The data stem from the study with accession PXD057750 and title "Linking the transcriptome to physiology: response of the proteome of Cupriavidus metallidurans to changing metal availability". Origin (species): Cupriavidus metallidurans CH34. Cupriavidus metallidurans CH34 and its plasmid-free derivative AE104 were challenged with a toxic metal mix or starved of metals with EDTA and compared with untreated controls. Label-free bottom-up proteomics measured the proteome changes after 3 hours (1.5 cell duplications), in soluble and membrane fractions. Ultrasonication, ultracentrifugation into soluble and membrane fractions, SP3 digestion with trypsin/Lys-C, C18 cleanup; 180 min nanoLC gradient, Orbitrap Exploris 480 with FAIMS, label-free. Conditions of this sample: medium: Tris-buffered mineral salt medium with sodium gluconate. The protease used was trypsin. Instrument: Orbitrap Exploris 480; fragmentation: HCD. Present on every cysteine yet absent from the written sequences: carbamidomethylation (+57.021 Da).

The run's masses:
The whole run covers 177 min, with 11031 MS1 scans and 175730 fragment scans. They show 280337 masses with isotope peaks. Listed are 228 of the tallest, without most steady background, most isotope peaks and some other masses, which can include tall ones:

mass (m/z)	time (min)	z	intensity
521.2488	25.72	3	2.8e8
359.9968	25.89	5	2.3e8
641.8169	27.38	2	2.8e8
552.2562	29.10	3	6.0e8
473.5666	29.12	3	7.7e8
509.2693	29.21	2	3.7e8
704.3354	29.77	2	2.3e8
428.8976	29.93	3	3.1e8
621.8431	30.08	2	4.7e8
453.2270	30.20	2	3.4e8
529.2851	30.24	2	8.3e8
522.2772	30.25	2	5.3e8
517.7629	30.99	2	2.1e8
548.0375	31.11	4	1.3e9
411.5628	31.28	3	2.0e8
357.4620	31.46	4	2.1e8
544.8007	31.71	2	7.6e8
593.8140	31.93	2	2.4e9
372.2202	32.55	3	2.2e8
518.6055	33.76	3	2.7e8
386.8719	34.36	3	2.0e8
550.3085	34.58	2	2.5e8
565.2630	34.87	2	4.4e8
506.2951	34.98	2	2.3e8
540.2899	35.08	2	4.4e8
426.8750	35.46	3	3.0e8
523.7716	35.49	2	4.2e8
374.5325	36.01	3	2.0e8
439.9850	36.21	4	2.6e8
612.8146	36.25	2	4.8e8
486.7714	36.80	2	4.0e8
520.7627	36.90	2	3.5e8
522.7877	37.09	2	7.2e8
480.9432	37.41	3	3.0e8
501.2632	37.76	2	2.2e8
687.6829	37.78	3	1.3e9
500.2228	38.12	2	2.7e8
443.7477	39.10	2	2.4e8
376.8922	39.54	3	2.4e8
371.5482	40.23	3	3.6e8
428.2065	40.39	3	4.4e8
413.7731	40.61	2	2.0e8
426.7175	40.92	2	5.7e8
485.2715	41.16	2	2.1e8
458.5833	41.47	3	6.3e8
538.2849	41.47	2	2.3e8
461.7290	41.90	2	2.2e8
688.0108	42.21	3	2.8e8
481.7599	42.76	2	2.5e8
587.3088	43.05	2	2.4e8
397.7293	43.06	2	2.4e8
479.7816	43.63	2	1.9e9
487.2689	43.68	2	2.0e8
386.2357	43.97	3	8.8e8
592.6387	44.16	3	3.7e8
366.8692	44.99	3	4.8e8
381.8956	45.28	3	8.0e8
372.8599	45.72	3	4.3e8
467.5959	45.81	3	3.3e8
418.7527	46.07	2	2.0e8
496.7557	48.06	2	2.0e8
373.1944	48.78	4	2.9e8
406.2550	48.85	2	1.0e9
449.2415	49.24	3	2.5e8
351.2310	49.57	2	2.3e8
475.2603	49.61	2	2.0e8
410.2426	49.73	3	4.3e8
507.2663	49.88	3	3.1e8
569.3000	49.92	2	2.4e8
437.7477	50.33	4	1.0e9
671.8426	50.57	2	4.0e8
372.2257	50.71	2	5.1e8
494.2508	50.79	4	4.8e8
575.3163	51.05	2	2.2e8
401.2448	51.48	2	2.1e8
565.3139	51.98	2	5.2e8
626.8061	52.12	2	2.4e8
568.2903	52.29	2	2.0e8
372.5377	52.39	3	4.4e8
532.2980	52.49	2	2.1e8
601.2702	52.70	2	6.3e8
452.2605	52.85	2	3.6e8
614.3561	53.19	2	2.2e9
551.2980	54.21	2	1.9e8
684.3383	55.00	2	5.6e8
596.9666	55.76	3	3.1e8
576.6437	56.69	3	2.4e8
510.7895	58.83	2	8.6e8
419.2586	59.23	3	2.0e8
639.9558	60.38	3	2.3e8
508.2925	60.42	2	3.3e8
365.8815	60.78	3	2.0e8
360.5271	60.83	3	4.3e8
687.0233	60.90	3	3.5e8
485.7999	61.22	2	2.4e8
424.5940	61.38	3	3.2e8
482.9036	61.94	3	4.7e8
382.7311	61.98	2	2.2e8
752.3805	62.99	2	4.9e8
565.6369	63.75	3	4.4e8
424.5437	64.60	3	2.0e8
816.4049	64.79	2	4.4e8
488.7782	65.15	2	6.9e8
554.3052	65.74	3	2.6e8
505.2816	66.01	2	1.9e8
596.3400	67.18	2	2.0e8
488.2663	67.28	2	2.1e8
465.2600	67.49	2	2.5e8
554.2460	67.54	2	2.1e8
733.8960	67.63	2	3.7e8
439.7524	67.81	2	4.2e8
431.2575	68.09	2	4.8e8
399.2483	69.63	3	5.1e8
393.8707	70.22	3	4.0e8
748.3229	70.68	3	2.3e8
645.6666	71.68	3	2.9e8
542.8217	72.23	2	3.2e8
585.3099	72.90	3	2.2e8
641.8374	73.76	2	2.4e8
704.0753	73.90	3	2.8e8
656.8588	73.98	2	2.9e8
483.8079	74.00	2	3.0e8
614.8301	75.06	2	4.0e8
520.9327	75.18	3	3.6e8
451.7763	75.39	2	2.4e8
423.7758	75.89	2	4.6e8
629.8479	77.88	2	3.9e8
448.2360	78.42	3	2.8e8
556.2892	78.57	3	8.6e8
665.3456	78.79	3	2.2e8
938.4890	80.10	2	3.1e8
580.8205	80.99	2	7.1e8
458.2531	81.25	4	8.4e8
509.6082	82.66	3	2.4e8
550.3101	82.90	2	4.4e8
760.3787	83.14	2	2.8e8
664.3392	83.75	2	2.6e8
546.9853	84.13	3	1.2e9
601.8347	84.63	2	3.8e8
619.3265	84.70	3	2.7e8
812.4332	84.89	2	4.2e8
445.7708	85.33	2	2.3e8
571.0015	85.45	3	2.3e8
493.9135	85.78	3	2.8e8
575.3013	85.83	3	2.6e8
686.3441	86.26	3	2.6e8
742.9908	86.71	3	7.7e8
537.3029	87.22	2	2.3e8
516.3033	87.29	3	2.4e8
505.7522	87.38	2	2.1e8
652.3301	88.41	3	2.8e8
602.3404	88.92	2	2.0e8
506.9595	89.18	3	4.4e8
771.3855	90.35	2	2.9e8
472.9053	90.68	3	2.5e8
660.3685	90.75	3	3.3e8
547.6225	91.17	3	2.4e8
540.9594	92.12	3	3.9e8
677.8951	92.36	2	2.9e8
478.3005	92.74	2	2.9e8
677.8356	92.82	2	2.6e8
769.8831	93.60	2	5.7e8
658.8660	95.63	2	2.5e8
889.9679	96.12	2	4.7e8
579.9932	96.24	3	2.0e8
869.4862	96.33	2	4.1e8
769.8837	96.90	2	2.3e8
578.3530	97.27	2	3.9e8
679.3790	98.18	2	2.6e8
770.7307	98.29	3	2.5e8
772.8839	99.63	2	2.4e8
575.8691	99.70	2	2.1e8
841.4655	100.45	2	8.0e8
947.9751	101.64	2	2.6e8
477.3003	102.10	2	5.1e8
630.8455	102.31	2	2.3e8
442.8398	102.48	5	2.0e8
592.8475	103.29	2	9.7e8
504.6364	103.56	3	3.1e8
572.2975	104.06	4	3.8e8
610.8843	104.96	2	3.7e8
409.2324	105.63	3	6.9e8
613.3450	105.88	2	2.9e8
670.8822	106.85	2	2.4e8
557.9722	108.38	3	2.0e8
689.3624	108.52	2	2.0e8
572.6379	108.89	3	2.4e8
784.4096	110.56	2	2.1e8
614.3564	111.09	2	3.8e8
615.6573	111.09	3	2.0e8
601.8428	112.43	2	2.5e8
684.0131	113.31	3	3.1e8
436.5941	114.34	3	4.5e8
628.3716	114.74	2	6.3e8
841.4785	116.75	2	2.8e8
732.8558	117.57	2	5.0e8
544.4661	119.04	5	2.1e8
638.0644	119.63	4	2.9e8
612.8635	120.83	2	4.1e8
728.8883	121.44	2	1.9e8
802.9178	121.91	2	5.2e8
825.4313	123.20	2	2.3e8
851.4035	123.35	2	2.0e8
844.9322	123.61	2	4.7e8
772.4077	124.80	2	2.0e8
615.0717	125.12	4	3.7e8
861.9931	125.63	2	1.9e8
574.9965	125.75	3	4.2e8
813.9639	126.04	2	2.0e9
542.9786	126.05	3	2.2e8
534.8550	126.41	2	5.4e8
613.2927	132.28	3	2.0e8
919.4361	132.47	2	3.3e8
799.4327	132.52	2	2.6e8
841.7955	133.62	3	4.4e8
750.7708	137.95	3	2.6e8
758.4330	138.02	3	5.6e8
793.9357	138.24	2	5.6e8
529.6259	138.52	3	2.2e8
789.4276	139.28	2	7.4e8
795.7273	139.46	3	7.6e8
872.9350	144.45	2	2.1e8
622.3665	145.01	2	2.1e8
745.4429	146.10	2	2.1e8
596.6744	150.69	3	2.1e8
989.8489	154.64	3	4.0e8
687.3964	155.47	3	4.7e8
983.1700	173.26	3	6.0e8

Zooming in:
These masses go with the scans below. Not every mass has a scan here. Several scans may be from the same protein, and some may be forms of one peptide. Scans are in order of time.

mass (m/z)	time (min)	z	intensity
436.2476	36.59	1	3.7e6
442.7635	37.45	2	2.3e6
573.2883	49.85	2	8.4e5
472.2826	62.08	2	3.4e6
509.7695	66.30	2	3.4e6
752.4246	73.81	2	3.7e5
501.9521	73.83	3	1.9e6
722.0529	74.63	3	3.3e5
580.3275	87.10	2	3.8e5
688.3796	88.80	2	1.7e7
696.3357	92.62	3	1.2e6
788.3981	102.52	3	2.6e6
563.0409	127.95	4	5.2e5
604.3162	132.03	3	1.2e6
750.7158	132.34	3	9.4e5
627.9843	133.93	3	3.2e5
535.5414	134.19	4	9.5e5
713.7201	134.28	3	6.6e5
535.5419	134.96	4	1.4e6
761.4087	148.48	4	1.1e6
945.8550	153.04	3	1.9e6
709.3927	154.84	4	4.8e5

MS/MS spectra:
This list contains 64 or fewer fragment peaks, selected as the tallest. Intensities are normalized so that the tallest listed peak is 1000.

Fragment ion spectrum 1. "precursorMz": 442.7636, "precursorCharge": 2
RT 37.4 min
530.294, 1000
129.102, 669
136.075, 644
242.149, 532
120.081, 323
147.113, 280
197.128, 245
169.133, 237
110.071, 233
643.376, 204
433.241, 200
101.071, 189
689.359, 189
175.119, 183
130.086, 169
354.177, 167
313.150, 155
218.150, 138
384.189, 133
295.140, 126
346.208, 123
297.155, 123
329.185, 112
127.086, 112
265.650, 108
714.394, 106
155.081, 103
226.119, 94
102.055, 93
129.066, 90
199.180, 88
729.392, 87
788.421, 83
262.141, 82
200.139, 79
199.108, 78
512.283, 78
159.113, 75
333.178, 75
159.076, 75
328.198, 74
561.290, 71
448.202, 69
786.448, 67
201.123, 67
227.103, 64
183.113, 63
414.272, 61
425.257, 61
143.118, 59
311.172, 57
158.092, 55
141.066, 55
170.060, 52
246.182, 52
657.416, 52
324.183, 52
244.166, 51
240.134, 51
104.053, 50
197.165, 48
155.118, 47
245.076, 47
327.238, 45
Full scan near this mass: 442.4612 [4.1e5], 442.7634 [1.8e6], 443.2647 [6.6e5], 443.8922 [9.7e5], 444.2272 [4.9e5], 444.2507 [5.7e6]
Peak labels: y1 147.113, y2 218.150, y3 346.208, y4 433.241, y5 530.294, y5(2+) 265.650, y6 643.376, b2 129.066, b3 242.149, y1-H2O 129.102, y1-NH3 130.086, y2-H2O 200.139, y2-NH3 201.123, y3-H2O 328.198, y3-NH3 329.185, y5-H2O 512.283, a2 101.071, int(PSQ-H2O) 295.140, int(PSQ) 313.150, int(PSQA) 384.189
Interpretation: AGLLPSQAK
Confidence in the match: 99%
Alternatives: -
Protein: Bacterial HORMA domain-containing protein (Rmet_2341, Q1LKV8)

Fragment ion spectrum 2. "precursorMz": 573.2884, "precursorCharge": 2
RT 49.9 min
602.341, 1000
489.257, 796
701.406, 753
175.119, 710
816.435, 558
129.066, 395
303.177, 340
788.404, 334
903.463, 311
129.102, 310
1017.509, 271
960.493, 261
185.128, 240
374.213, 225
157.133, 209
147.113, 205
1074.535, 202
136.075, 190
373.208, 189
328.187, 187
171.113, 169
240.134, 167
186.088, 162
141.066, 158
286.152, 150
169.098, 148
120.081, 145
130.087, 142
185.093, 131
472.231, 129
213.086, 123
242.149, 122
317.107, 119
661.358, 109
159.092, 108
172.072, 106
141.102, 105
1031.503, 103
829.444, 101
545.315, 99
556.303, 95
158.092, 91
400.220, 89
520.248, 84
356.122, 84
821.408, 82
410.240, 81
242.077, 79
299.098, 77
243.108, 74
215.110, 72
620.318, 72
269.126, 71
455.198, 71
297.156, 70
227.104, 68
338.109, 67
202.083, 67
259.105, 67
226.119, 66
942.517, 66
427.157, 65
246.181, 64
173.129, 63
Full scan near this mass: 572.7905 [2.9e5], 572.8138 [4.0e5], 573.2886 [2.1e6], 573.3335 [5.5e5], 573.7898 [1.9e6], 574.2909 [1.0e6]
Peak labels: y1 175.119, y2 303.177, y3 489.257, y4 602.341, y5 701.406, y6 816.435, y7 903.463, y8 960.493, y9 1017.509, y10 1074.535, b2 129.066, b3 186.088, b4 243.108, y2-NH3 286.152, y3-NH3 472.231, b6-H2O 427.157, a3 158.092, int(GGG) 172.072, int(GGS) 202.083, int(GGGS) 259.105, int(GGSD) 317.107, int(DVL) 328.187, Imm-W 159.092
Interpretation: AGGGSDVLWQR
Confidence in the match: 99%
Alternatives: -
Protein: Cobalamin adenosyltransferase (cobO, Q1LJ80)

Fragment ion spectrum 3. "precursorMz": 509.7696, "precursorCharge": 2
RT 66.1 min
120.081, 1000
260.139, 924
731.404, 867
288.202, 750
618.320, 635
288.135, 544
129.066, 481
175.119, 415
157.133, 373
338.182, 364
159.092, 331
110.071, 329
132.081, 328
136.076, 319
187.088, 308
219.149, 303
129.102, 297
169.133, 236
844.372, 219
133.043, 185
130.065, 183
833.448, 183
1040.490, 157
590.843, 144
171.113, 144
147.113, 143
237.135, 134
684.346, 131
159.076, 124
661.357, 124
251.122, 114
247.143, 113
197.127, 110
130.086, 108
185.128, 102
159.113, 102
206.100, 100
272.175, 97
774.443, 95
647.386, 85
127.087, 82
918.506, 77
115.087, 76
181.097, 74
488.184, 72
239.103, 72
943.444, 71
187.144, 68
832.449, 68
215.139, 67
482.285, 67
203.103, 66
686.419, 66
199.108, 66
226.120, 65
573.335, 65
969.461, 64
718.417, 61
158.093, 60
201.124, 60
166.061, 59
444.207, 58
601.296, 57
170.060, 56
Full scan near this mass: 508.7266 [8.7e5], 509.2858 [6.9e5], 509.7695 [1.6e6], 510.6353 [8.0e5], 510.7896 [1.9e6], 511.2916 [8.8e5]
Peak labels: y1 175.119, y2 288.202, y6 618.320, y7 731.404, b2 288.135, y1-NH3 158.093, y6-NH3 601.296, a2 260.139, Imm-W 159.092
Interpretation: TWLGTGDLR
Confidence in the match: 99%
Alternatives: -
Protein: Bacterial HORMA domain-containing protein (Rmet_2341, Q1LKV8)

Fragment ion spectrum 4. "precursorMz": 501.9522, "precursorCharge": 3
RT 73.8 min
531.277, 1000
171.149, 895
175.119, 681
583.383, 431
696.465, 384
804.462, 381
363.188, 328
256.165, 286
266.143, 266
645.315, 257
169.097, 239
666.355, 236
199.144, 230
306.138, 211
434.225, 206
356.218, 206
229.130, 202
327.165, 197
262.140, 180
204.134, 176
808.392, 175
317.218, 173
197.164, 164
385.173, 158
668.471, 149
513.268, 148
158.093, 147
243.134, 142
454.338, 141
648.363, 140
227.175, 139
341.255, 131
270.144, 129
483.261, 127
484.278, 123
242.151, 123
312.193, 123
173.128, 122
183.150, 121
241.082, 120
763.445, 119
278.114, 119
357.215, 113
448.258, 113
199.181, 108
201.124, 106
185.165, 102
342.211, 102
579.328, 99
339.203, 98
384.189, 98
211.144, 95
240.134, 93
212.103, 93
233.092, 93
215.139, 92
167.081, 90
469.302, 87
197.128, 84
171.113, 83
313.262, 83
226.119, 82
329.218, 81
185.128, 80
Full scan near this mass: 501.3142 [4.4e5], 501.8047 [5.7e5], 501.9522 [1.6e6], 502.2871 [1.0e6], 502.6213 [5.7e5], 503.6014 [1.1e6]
Peak labels: y2 262.140, y3 363.188, y4 434.225, y5 531.277, y5(2+) 266.143, y6 645.315, y7 808.392, b3 341.255, b4 454.338, b5 583.383, b6 696.465, y5-H2O 513.268, b2-NH3 211.144, a3 313.262, a6 668.471, int(PAT) 270.144, int(ILE) 356.218, int(NPAT) 384.189, int(PATD) 385.173, int(ILEI) 469.302
Interpretation: KVILEIYNPATDK
Confidence in the match: 99%
Alternatives: -
Protein: Bacterial HORMA domain-containing protein (Rmet_2341, Q1LKV8)
Probable second peptide in the scan: VVGVTVMIGK, 2+, precursor 501.80. Ions: b2 199.144, y2 204.134, b3 256.165, y3 317.218, y4 448.258, y8 804.462

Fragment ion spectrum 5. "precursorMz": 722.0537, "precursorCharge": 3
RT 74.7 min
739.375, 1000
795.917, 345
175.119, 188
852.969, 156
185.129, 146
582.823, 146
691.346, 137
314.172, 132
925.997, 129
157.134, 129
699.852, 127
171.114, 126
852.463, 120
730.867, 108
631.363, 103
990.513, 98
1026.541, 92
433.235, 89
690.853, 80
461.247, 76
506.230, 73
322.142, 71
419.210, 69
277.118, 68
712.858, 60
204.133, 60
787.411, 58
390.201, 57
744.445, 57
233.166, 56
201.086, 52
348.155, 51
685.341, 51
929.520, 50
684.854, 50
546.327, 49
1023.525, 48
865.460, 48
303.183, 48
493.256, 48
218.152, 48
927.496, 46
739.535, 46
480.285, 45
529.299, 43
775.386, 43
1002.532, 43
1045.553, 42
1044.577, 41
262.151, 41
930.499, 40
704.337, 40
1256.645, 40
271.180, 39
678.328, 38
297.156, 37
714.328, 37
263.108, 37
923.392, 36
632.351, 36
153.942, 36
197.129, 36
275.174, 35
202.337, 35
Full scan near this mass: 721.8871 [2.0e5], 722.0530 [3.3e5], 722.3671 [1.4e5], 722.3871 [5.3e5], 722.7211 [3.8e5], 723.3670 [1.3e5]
Peak labels: y1 175.119, y9 1023.525, y13(2+) 690.853, y14(2+) 739.375, y15(2+) 795.917, y16(2+) 852.463, y17(2+) 925.997, y18(2+) 990.513, b2 185.129, b3 314.172, b4 461.247, y14-NH3(2+) 730.867, y15-NH3(2+) 787.411, a2 157.134, int(AE) 201.086, int(EF) 277.118, int(AEF) 348.155, int(EFI) 390.201, y16(2+)+i 852.969
Interpretation: LAEFILPGGSRPAAQAHICR
Confidence in the match: 90%
Alternatives: -
Protein: Cobalamin adenosyltransferase (cobO, Q1LJ80)

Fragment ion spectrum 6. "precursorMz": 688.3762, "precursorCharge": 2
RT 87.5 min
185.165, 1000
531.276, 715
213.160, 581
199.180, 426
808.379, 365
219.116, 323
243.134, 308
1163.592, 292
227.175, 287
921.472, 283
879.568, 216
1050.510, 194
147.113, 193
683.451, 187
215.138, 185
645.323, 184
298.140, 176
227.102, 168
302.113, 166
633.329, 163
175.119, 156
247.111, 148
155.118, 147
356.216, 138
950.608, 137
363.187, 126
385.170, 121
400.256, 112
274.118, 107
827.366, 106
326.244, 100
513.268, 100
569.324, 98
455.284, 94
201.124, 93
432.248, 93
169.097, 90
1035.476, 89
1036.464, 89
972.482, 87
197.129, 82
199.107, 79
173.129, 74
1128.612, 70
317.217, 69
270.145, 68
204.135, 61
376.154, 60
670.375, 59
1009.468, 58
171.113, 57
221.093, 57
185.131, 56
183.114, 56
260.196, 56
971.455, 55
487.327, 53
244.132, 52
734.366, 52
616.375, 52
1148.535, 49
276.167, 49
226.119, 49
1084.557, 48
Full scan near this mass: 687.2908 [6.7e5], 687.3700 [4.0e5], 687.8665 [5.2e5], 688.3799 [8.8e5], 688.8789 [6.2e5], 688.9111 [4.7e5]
Against scan 4, this peptide measures about 128.10 Da lighter. The peaks in common include that scan's y3, y5, y6 and y7. Shifted by that mass: scan 4's b3 to 213.160 (b2 here), b4 to 326.244 (b3 here), b5 to 455.284 (b4 here).
Peak labels: y1 147.113, y3 363.187, y5 531.276, y6 645.323, y7 808.379, y8 921.472, y9 1050.510, y10 1163.592, b2 213.160, b3 326.244, b4 455.284, y2-H2O 244.132, y5-H2O 513.268, a2 185.165, int(PA) 169.097, int(IL-CO) 199.180, int(LE-CO) 215.138, int(IL) 227.175, int(LE) 243.134, int(PAT) 270.145, int(ILE) 356.216, int(PATD) 385.170
Interpretation: VILEIYNPATDK
Confidence in the match: 99%
Alternatives: -
Protein: Bacterial HORMA domain-containing protein (Rmet_2341, Q1LKV8)

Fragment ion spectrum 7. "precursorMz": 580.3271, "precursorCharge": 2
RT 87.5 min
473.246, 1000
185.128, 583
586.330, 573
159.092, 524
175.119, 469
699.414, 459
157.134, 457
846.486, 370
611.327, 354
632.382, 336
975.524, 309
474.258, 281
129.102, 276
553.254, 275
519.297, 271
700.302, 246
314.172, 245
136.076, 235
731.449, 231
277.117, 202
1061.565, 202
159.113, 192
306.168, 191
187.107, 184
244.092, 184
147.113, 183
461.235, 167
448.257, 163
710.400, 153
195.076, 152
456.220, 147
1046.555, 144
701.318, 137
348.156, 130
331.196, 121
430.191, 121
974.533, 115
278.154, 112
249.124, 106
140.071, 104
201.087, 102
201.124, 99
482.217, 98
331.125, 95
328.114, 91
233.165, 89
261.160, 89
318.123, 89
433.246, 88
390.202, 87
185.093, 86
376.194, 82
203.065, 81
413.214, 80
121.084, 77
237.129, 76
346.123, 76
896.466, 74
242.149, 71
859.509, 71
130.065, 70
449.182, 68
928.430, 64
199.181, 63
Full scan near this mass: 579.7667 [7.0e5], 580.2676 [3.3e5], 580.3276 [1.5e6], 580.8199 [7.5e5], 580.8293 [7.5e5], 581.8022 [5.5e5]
Compared with scan 5, the neutral mass is about 1004.50 Da lighter. Recurring here: that scan's b2, b3, b4 and y1. Shifted by that mass, divided by the ion's charge: scan 5's y14(2+) to 237.129 (y5(2+) here).
Peak labels: y1 175.119, y4 376.194, y5 473.246, y5(2+) 237.129, y6 586.330, y7 699.414, y8 846.486, y9 975.524, y10 1046.555, b2 185.128, b3 314.172, b4 461.235, y5-NH3 456.220, a2 157.134, a4 433.246, int(AE) 201.087, int(FI-CO) 233.165, int(EF-CO) 249.124, int(FI) 261.160, int(EF) 277.117, int(AEF) 348.156, int(EFI) 390.202
Interpretation: LAEFILPGGSR
Confidence in the match: 99%
Alternatives: -
Protein: Cobalamin adenosyltransferase (cobO, Q1LJ80)

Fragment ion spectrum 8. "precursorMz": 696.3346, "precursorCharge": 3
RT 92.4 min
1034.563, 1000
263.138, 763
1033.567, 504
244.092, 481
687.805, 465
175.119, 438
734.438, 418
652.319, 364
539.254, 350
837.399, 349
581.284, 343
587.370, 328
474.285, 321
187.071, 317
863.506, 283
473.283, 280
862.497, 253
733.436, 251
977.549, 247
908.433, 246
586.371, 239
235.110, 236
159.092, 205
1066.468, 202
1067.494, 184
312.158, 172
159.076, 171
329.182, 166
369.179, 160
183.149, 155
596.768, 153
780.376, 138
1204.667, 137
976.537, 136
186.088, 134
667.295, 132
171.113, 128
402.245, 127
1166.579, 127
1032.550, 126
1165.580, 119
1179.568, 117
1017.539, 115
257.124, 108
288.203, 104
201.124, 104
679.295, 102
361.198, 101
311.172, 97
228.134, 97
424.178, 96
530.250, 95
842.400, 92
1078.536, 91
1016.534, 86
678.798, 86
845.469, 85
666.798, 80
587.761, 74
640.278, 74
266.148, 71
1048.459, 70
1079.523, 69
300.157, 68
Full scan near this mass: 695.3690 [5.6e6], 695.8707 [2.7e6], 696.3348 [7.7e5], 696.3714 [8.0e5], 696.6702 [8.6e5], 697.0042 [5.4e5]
Peak labels: y1 175.119, y2 361.198, y4 581.284, y5 652.319, y6 780.376, y7 837.399, y8 908.433, y10 1078.536, y11 1165.580, b3 312.158, b4 369.179, b11 1066.468, b12 1179.568, b6-H2O 539.254, b11-H2O 1048.459, int(AGQ) 257.124, int(SGLA) 329.182, Imm-W 159.092, y11+i 1166.579
Interpretation: [Gln->pyro-Glu]-QSLGSTVEHSGLAGQAGYWR
Confidence in the match: 99%
Alternatives: -
Protein: Bacterial HORMA domain-containing protein (Rmet_2341, Q1LKV8)
Probable second peptide in the scan: GEGLGNQFLANIR, 2+, precursor 694.87. Ions: b2 187.071, b3 244.092, y2 288.203, y3 402.245, y4 473.283, y5 586.371, y6 733.436

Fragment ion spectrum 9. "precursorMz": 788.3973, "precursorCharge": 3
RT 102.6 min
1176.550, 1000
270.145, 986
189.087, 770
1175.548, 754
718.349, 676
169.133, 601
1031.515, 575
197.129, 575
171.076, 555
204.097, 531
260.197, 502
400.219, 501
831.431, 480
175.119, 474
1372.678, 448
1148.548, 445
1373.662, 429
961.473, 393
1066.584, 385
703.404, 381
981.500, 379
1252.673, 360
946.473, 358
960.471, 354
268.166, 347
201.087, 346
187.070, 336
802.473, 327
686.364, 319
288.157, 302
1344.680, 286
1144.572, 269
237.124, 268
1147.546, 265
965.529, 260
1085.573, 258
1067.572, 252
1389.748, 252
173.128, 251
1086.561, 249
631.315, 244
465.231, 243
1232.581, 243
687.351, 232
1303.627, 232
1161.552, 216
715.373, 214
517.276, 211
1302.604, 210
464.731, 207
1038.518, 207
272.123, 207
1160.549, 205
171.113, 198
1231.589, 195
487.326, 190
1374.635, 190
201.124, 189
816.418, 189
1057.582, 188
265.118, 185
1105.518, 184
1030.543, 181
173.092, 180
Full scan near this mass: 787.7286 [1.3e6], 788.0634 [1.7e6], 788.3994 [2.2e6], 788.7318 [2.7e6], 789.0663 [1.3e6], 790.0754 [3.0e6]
Peak labels: y2 260.197, y4 487.326, y6 703.404, y7 802.473, y8 965.529, y9 1066.584, y11 1252.673, y12 1389.748, y18(2+) 1038.518, b2 189.087, b3 288.157, y6-NH3 686.364, b2-H2O 171.076, b3-H2O 270.145
Interpretation: STVATYSYTHSVTYVTDNILK
Confidence in the match: 99%
Alternatives: -
Protein: Bacterial HORMA domain-containing protein (Rmet_2341, Q1LKV8)

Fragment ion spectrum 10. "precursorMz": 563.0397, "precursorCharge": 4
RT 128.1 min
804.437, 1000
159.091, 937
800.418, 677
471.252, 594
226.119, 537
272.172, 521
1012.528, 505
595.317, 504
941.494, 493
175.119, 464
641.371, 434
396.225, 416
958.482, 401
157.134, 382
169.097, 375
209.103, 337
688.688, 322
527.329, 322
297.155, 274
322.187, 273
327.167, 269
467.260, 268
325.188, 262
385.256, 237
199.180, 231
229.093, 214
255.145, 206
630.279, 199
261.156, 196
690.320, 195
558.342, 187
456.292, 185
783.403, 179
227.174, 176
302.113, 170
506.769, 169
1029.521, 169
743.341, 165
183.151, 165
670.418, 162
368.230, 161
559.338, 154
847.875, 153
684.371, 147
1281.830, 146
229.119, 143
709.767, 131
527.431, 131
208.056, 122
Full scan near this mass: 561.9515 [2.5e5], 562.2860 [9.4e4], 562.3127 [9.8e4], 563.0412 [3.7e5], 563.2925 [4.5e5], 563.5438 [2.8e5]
Peak labels: y1 175.119, y2 272.172, y3 385.256, y4 456.292, y5 527.329, y6 641.371, y7 804.437, y8 941.494, y8(2+) 471.252, y9 1012.528, y9(2+) 506.769, b2 169.097, b3 297.155, b4 396.225, b5 467.260, b6 595.317, y2-NH3 255.145, y3-NH3 368.230, int(AH) 209.103, int(PQ) 226.119, int(LD) 229.119, int(DW) 302.113, int(LAH) 322.187, int(PQV) 325.188, Imm-W 159.091
Interpretation: APQVAQLDDWLAHYNAALPR
Confidence in the match: 99%
Alternatives: -
Protein: Cobalamin adenosyltransferase (cobO, Q1LJ80)

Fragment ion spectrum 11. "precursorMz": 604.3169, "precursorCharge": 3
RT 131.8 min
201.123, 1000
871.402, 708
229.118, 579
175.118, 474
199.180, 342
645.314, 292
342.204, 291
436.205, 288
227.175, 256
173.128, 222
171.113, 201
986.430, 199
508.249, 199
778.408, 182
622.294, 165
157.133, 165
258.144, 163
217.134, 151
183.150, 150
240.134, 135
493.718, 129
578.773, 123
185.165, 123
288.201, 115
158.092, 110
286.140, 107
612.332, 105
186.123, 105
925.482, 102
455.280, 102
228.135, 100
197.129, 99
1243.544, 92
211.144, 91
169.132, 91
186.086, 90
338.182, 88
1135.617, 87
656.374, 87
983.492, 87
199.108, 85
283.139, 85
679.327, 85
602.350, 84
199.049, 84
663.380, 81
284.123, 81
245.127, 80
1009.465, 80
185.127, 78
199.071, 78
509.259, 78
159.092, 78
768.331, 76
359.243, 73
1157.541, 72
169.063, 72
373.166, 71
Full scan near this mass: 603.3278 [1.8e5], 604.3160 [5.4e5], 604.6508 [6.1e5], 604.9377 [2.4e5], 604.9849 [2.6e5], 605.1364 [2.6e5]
Peak labels: y1 175.118, y4 508.249, y5 645.314, y7 871.402, y7(2+) 436.205, y8 986.430, y8(2+) 493.718, y10(2+) 578.773, y11(2+) 622.294, b2 229.118, b3 342.204, b4 455.280, y1-NH3 158.092, a2 201.123, int(GL) 171.113, int(II-CO) 199.180, int(II) 227.175, int(LSG-H2O) 240.134, int(LSG) 258.144, int(GLD) 286.140
Interpretation: DIILLSGLDPEHFADR
Confidence in the match: 99%
Alternatives: -
Protein: Bacterial HORMA domain-containing protein (Rmet_2341, Q1LKV8)

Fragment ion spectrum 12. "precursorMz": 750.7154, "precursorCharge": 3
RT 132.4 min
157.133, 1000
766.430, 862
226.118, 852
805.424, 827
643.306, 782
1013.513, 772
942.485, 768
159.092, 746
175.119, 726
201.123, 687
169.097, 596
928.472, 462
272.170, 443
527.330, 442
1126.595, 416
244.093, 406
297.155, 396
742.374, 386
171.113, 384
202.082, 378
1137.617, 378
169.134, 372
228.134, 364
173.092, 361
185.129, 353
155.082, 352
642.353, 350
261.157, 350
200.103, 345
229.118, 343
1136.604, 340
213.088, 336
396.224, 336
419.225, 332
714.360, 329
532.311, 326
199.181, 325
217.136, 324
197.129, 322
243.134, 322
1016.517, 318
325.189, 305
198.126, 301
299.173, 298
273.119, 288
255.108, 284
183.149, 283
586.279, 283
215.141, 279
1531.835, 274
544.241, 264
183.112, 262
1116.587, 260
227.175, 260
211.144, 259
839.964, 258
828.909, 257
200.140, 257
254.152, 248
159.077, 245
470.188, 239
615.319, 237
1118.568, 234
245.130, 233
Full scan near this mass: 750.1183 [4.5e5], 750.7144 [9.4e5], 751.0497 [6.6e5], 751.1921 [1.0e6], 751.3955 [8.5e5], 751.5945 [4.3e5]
Against scan 10, the neutral mass is about 0.99 Da heavier. Shared peaks include scan 10's b2, b3, b4, y1, y2 and y5. Moved by the same mass: scan 10's y6 to 642.353, y7 to 805.424, y8 to 942.485, y9 to 1013.513.
Peak labels: y1 175.119, y2 272.170, y5 527.330, y6 642.353, y7 805.424, y8 942.485, y9 1013.513, y10 1126.595, y12(2+) 714.360, b2 169.097, b3 297.155, b4 396.224, int(QVA) 299.173, int(PQV) 325.189, Imm-W 159.092
Interpretation: APQVAQLDDWLAHYN[Deamidated]AALPR
Confidence in the match: 99%
Alternatives: -
Protein: Cobalamin adenosyltransferase (cobO, Q1LJ80)

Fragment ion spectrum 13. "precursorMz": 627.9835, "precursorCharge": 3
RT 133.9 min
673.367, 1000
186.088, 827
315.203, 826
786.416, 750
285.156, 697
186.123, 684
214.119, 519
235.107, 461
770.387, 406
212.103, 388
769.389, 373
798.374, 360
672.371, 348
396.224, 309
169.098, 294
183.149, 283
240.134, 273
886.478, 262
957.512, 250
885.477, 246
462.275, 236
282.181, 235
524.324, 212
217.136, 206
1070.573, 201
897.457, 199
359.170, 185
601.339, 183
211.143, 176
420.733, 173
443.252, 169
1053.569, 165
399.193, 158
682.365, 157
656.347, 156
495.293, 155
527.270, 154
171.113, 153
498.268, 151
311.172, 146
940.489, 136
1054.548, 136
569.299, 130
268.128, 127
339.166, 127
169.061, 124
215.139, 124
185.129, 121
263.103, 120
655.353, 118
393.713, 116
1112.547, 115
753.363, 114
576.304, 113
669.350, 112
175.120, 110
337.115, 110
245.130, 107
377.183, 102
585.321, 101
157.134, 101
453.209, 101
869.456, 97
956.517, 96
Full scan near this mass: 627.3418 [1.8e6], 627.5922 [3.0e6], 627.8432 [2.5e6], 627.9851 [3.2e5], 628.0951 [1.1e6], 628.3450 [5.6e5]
Peak labels: y1 175.120, y6 682.365, y7(2+) 399.193, y10 1112.547, b7 770.387, a2 215.139
Interpretation: ELAEDVIAIMDHAGIER
Confidence in the match: 90%
Alternatives: -
Protein: 3-oxoadipate enol-lactonase (catD, Q1LDN9)

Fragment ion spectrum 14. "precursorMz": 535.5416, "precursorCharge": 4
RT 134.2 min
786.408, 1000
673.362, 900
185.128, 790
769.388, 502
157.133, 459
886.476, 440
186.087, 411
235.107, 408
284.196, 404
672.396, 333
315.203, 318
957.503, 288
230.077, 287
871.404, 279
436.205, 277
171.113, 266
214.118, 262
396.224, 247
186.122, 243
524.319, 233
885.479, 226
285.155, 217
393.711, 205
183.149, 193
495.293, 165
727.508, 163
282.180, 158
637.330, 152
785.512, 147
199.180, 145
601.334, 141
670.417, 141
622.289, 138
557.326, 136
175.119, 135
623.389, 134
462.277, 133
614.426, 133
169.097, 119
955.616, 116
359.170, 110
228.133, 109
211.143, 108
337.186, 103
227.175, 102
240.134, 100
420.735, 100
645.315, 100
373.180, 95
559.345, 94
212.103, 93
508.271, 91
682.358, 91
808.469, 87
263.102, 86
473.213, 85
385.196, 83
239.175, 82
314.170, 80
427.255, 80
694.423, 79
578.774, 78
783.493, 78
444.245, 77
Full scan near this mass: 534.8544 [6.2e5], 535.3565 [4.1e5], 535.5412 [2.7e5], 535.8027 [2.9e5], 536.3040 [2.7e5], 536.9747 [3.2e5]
Relative to scan 11, this peptide measures about 328.21 Da heavier. Recurring here: that scan's y1, y5, y7, y7(2+), y10(2+) and y11(2+). Moved by the same mass: that scan's b2 to 557.326 (b5 here), b3 to 670.417 (b6 here), b4 to 783.493 (b7 here).
Peak labels: y1 175.119, y5 645.315, y7 871.404, y7(2+) 436.205, y10(2+) 578.774, y11(2+) 622.289, b4 444.245, b5 557.326, b6 670.417, b7 783.493
Interpretation: SLKDIILLSGLDPEHFADR
Confidence in the match: 90%
Alternatives: -
Protein: Bacterial HORMA domain-containing protein (Rmet_2341, Q1LKV8)
Probable second peptide in the scan: LGLILAEIVK, 2+, precursor 534.85. Ions: b2 171.113, b3 284.196, y5 559.345, y7 785.512, y9 955.616

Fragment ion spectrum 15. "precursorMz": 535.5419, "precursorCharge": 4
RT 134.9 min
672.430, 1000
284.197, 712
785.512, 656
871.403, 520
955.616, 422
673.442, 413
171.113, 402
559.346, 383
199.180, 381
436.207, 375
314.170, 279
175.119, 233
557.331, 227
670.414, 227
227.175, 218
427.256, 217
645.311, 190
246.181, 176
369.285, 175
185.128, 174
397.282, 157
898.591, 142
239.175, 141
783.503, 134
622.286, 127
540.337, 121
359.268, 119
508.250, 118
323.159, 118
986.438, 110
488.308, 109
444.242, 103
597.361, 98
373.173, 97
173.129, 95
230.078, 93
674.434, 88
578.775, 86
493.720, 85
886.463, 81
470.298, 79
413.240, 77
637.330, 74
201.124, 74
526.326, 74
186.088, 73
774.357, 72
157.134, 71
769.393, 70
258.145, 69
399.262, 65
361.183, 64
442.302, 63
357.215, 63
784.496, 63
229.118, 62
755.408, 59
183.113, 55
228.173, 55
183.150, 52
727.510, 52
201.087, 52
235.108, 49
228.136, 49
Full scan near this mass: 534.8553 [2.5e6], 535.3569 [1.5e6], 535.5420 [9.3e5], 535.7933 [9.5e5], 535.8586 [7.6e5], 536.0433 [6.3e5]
The same precursor as scan 14. Recurring here: scan 14's b6, b7, y1, y5, y7, y7(2+), y10(2+) and y11(2+).
Peak labels: y1 175.119, y3 361.183, y4 508.250, y5 645.311, y5(2+) 323.159, y6 774.357, y7 871.403, y7(2+) 436.207, y8 986.438, y8(2+) 493.720, y10(2+) 578.775, y11(2+) 622.286, b2 201.124, b4 444.242, b5 557.331, b6 670.414, b7 783.503, b2-H2O 183.113, a2 173.129, int(LSG) 258.145, int(LKD) 357.215, int(SGLD) 373.173, int(LKDI) 470.298
Interpretation: SLKDIILLSGLDPEHFADR
Confidence in the match: 99%
Alternatives: -
Protein: Bacterial HORMA domain-containing protein (Rmet_2341, Q1LKV8)
Probable second peptide in the scan: LGLILAEIVK, 2+, precursor 534.85. Ions: b2 171.113, y2 246.181, b3 284.197, y3 359.268, b4 397.282, y4 488.308, y5 559.346, y6 672.430, y7 785.512, y9 955.616

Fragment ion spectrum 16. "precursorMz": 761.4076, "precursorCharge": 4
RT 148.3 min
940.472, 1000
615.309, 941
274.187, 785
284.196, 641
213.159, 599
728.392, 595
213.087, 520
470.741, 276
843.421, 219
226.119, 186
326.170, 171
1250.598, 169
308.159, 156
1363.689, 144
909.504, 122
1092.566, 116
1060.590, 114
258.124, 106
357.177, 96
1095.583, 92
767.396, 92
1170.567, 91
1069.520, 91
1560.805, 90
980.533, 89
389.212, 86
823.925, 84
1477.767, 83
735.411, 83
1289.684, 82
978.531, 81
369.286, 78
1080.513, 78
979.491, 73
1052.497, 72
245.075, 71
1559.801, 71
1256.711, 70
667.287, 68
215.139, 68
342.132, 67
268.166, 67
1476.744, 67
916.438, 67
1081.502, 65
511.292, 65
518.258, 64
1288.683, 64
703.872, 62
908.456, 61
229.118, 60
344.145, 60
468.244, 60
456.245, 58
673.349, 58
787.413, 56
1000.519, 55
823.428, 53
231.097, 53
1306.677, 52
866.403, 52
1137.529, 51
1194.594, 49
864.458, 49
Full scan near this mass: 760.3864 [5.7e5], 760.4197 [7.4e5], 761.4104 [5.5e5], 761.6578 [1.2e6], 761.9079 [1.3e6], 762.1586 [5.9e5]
Peak labels: y2 274.187, y3 389.212, y4 518.258, y5 615.309, y5(2+) 308.159, y6 728.392, y7 843.421, y8 940.472, y8(2+) 470.741, y9 1069.520, y10 1170.567, y18(3+) 673.349, b2 213.159, b3 284.196, b13 1363.689, b14 1476.744, b15(2+) 767.396, b16(2+) 823.925, y9-NH3 1052.497, y18-H2O(2+) 1000.519, b19-H2O(2+) 978.531, int(PD) 213.087, int(LT) 215.139, int(DL) 229.118, int(TE) 231.097, int(DE) 245.075, int(PDL) 326.170, int(EPD) 342.132, int(VDE) 344.145, int(ELN) 357.177
Interpretation: IVAIGDVDELNSHIGLLLTEPDLPEDVR
Confidence in the match: 99%
Alternatives: -
Protein: Cobalamin adenosyltransferase (cobO, Q1LJ80)

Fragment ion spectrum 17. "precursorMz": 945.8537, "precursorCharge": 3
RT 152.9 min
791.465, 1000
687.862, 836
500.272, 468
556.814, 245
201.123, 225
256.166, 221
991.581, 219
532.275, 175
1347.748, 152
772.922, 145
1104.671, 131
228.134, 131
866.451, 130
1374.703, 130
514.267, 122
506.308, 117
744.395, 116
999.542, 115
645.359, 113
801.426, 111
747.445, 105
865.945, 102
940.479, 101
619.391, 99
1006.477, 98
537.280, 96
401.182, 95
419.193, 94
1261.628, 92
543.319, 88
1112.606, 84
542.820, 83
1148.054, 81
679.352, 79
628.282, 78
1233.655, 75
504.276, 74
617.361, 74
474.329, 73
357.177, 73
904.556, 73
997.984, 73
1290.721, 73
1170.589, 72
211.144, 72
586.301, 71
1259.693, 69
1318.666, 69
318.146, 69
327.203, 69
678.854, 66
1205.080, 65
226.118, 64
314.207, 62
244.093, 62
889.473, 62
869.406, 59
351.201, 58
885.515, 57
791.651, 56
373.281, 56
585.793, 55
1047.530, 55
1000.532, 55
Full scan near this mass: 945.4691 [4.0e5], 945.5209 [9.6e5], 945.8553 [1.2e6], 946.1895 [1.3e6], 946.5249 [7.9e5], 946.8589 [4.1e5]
Peak labels: y3 373.281, y4 474.329, y7 791.465, y8 904.556, y9 991.581, y10 1104.671, y11(2+) 617.361, y12 1290.721, y13 1347.748, y22(2+) 1233.655, b3 256.166, b5 506.308, b6 619.391, b7 747.445, b9 999.542, b9(2+) 500.272, b10 1112.606, b10(2+) 556.814, b11 1259.693, b12 1374.703, b12(2+) 687.862, b13(2+) 744.395, b14(2+) 772.922, b15(2+) 801.426, b16(2+) 865.945, b12-H2O(2+) 678.854, b12-NH3(2+) 679.352, int(LS) 201.123, int(IP) 211.144, int(LGG) 228.134, int(GGE) 244.093, int(LSI) 314.207, int(PGY) 318.146, int(LGGE) 357.177, int(PGYT) 419.193, int(PGYTL) 532.275, int(PGYTLL) 645.359, b16(2+)+i 866.451
Interpretation: AALLHIQHDLFDLGGELSIPGYTLLK via the M+1 peak
Confidence in the match: 99%
Alternatives: -
Protein: Cobalamin adenosyltransferase (cobO, Q1LJ80)

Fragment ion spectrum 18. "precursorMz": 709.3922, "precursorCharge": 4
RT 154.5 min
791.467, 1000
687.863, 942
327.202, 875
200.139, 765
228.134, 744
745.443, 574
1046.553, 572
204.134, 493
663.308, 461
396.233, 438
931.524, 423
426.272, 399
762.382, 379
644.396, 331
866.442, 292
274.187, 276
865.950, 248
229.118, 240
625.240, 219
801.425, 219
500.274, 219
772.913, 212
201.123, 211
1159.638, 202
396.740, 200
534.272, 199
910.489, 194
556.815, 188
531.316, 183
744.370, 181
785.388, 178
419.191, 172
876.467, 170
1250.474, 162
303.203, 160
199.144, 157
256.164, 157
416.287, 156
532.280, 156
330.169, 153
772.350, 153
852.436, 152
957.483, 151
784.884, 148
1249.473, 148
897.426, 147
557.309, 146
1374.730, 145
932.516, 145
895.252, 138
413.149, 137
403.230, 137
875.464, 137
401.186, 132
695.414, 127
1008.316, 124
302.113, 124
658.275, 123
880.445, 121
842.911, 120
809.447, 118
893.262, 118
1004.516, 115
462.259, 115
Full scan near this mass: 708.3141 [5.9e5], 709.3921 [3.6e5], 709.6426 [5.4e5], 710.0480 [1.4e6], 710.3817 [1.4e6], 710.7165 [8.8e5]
Peak labels: y7 791.467, y7(2+) 396.233, b3 256.164, b9(2+) 500.274, b10(2+) 556.815, b12 1374.730, b12(2+) 687.863, b14(2+) 772.913, b15(2+) 801.425, b16(2+) 865.950, b18-NH3(2+) 957.483, int(ELS) 330.169, int(PGYT) 419.191, int(PGYTL) 532.280
Interpretation: AALLHIQHDLFDLGGELSIPGYTLLK
Confidence in the match: 90%
Alternatives: -
Protein: Cobalamin adenosyltransferase (cobO, Q1LJ80)
Probable second peptide in the scan: NLVVVGGGDSALDWTLDLVGK, 3+, precursor 710.05. Ions: y2 204.134, b2 228.134, y3 303.203, b3 327.202, y4 416.287, b4 426.272, y5 531.316, y6 644.396, y7 745.443, y8 931.524, y9 1046.553, y10 1159.638

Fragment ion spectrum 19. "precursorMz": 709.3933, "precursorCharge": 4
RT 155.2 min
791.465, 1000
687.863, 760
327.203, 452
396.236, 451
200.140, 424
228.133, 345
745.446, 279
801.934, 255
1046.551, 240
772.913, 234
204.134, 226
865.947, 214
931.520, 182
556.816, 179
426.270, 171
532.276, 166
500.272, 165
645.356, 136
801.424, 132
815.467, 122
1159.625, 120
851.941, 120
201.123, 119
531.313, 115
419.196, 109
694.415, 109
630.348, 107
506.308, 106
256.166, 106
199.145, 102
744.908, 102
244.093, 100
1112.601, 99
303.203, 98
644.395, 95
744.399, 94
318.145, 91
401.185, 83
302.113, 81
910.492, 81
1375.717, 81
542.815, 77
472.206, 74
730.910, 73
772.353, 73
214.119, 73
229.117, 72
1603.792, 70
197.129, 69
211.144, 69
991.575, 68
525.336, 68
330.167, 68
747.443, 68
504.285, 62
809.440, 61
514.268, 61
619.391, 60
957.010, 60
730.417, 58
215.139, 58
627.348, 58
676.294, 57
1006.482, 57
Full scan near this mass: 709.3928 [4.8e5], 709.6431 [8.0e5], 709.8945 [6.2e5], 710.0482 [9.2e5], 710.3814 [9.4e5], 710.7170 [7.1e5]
Same precursor as scan 18. Recurring here: scan 18's b9(2+), b10(2+), b12(2+), b14(2+), b15(2+), b16(2+), y7 and y7(2+).
Peak labels: y6 694.415, y7 791.465, y7(2+) 396.236, y9 991.575, y14(2+) 730.910, b3 256.166, b5 506.308, b6 619.391, b7 747.443, b9(2+) 500.272, b10(2+) 556.816, b11(2+) 630.348, b12(2+) 687.863, b13(2+) 744.399, b14(2+) 772.913, b15(2+) 801.424, b16(2+) 865.947, b7-NH3 730.417, b18-H2O(2+) 957.010, int(TL-H2O) 197.129, int(LS) 201.123, int(IP) 211.144, int(TL) 215.139, int(DL) 229.117, int(GGE) 244.093, int(PGY) 318.145, int(ELS) 330.167, int(PGYTL) 532.276, int(PGYTLL) 645.356
Interpretation: AALLHIQHDLFDLGGELSIPGYTLLK
Confidence in the match: 99%
Alternatives: -
Protein: Cobalamin adenosyltransferase (cobO, Q1LJ80)
Probable second peptide in the scan: NLVVVGGGDSALDWTLDLVGK, 3+, precursor 710.05. Ions: y2 204.134, b2 228.133, y3 303.203, b3 327.203, b4 426.270, b5 525.336, y5 531.313, y6 644.395, y7 745.446, y8 931.520, y9 1046.551, y16 1603.792

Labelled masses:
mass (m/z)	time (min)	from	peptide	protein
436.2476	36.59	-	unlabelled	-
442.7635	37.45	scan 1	AGLLPSQAK	Bacterial HORMA domain-containing protein (Q1LKV8)
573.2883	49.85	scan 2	AGGGSDVLWQR	cobO
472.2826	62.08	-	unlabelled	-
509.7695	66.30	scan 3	TWLGTGDLR	Bacterial HORMA domain-containing protein (Q1LKV8)
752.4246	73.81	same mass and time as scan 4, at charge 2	KVILEIYNPATDK	Bacterial HORMA domain-containing protein (Q1LKV8)
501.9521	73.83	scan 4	KVILEIYNPATDK	Bacterial HORMA domain-containing protein (Q1LKV8)
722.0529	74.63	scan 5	LAEFILPGGSRPAAQAHICR	cobO
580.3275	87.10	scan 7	LAEFILPGGSR	cobO
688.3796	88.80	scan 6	VILEIYNPATDK	Bacterial HORMA domain-containing protein (Q1LKV8)
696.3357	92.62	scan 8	[Gln->pyro-Glu]-QSLGSTVEHSGLAGQAGYWR	Bacterial HORMA domain-containing protein (Q1LKV8)
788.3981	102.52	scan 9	STVATYSYTHSVTYVTDNILK	Bacterial HORMA domain-containing protein (Q1LKV8)
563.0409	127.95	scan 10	APQVAQLDDWLAHYNAALPR	cobO
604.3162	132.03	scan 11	DIILLSGLDPEHFADR	Bacterial HORMA domain-containing protein (Q1LKV8)
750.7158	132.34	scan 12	APQVAQLDDWLAHYN[Deamidated]AALPR	cobO
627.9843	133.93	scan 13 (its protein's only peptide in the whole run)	ELAEDVIAIMDHAGIER	catD (rests on one peptide)
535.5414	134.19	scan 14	SLKDIILLSGLDPEHFADR	Bacterial HORMA domain-containing protein (Q1LKV8)
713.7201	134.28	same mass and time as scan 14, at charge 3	SLKDIILLSGLDPEHFADR	Bacterial HORMA domain-containing protein (Q1LKV8)
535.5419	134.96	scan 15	SLKDIILLSGLDPEHFADR	Bacterial HORMA domain-containing protein (Q1LKV8)
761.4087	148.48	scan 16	IVAIGDVDELNSHIGLLLTEPDLPEDVR	cobO
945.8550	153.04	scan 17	AALLHIQHDLFDLGGELSIPGYTLLK via the M+1 peak	cobO
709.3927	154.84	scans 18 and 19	AALLHIQHDLFDLGGELSIPGYTLLK	cobO

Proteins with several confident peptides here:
- Scans 1, 3, 4, 6, 8, 9, 11, 14 and 15: 8 peptides of Bacterial HORMA domain-containing protein (Rmet_2341, Q1LKV8). These scans cover residues 53-92, 102-123, 157-165 and 196-215 of its 217 residues.
- Scans 2, 5, 7, 10, 12, 16, 17, 18 and 19: 6 peptides of Cobalamin adenosyltransferase (cobO, Q1LJ80). These scans cover residues 33-126 and 170-180 of its 184 residues.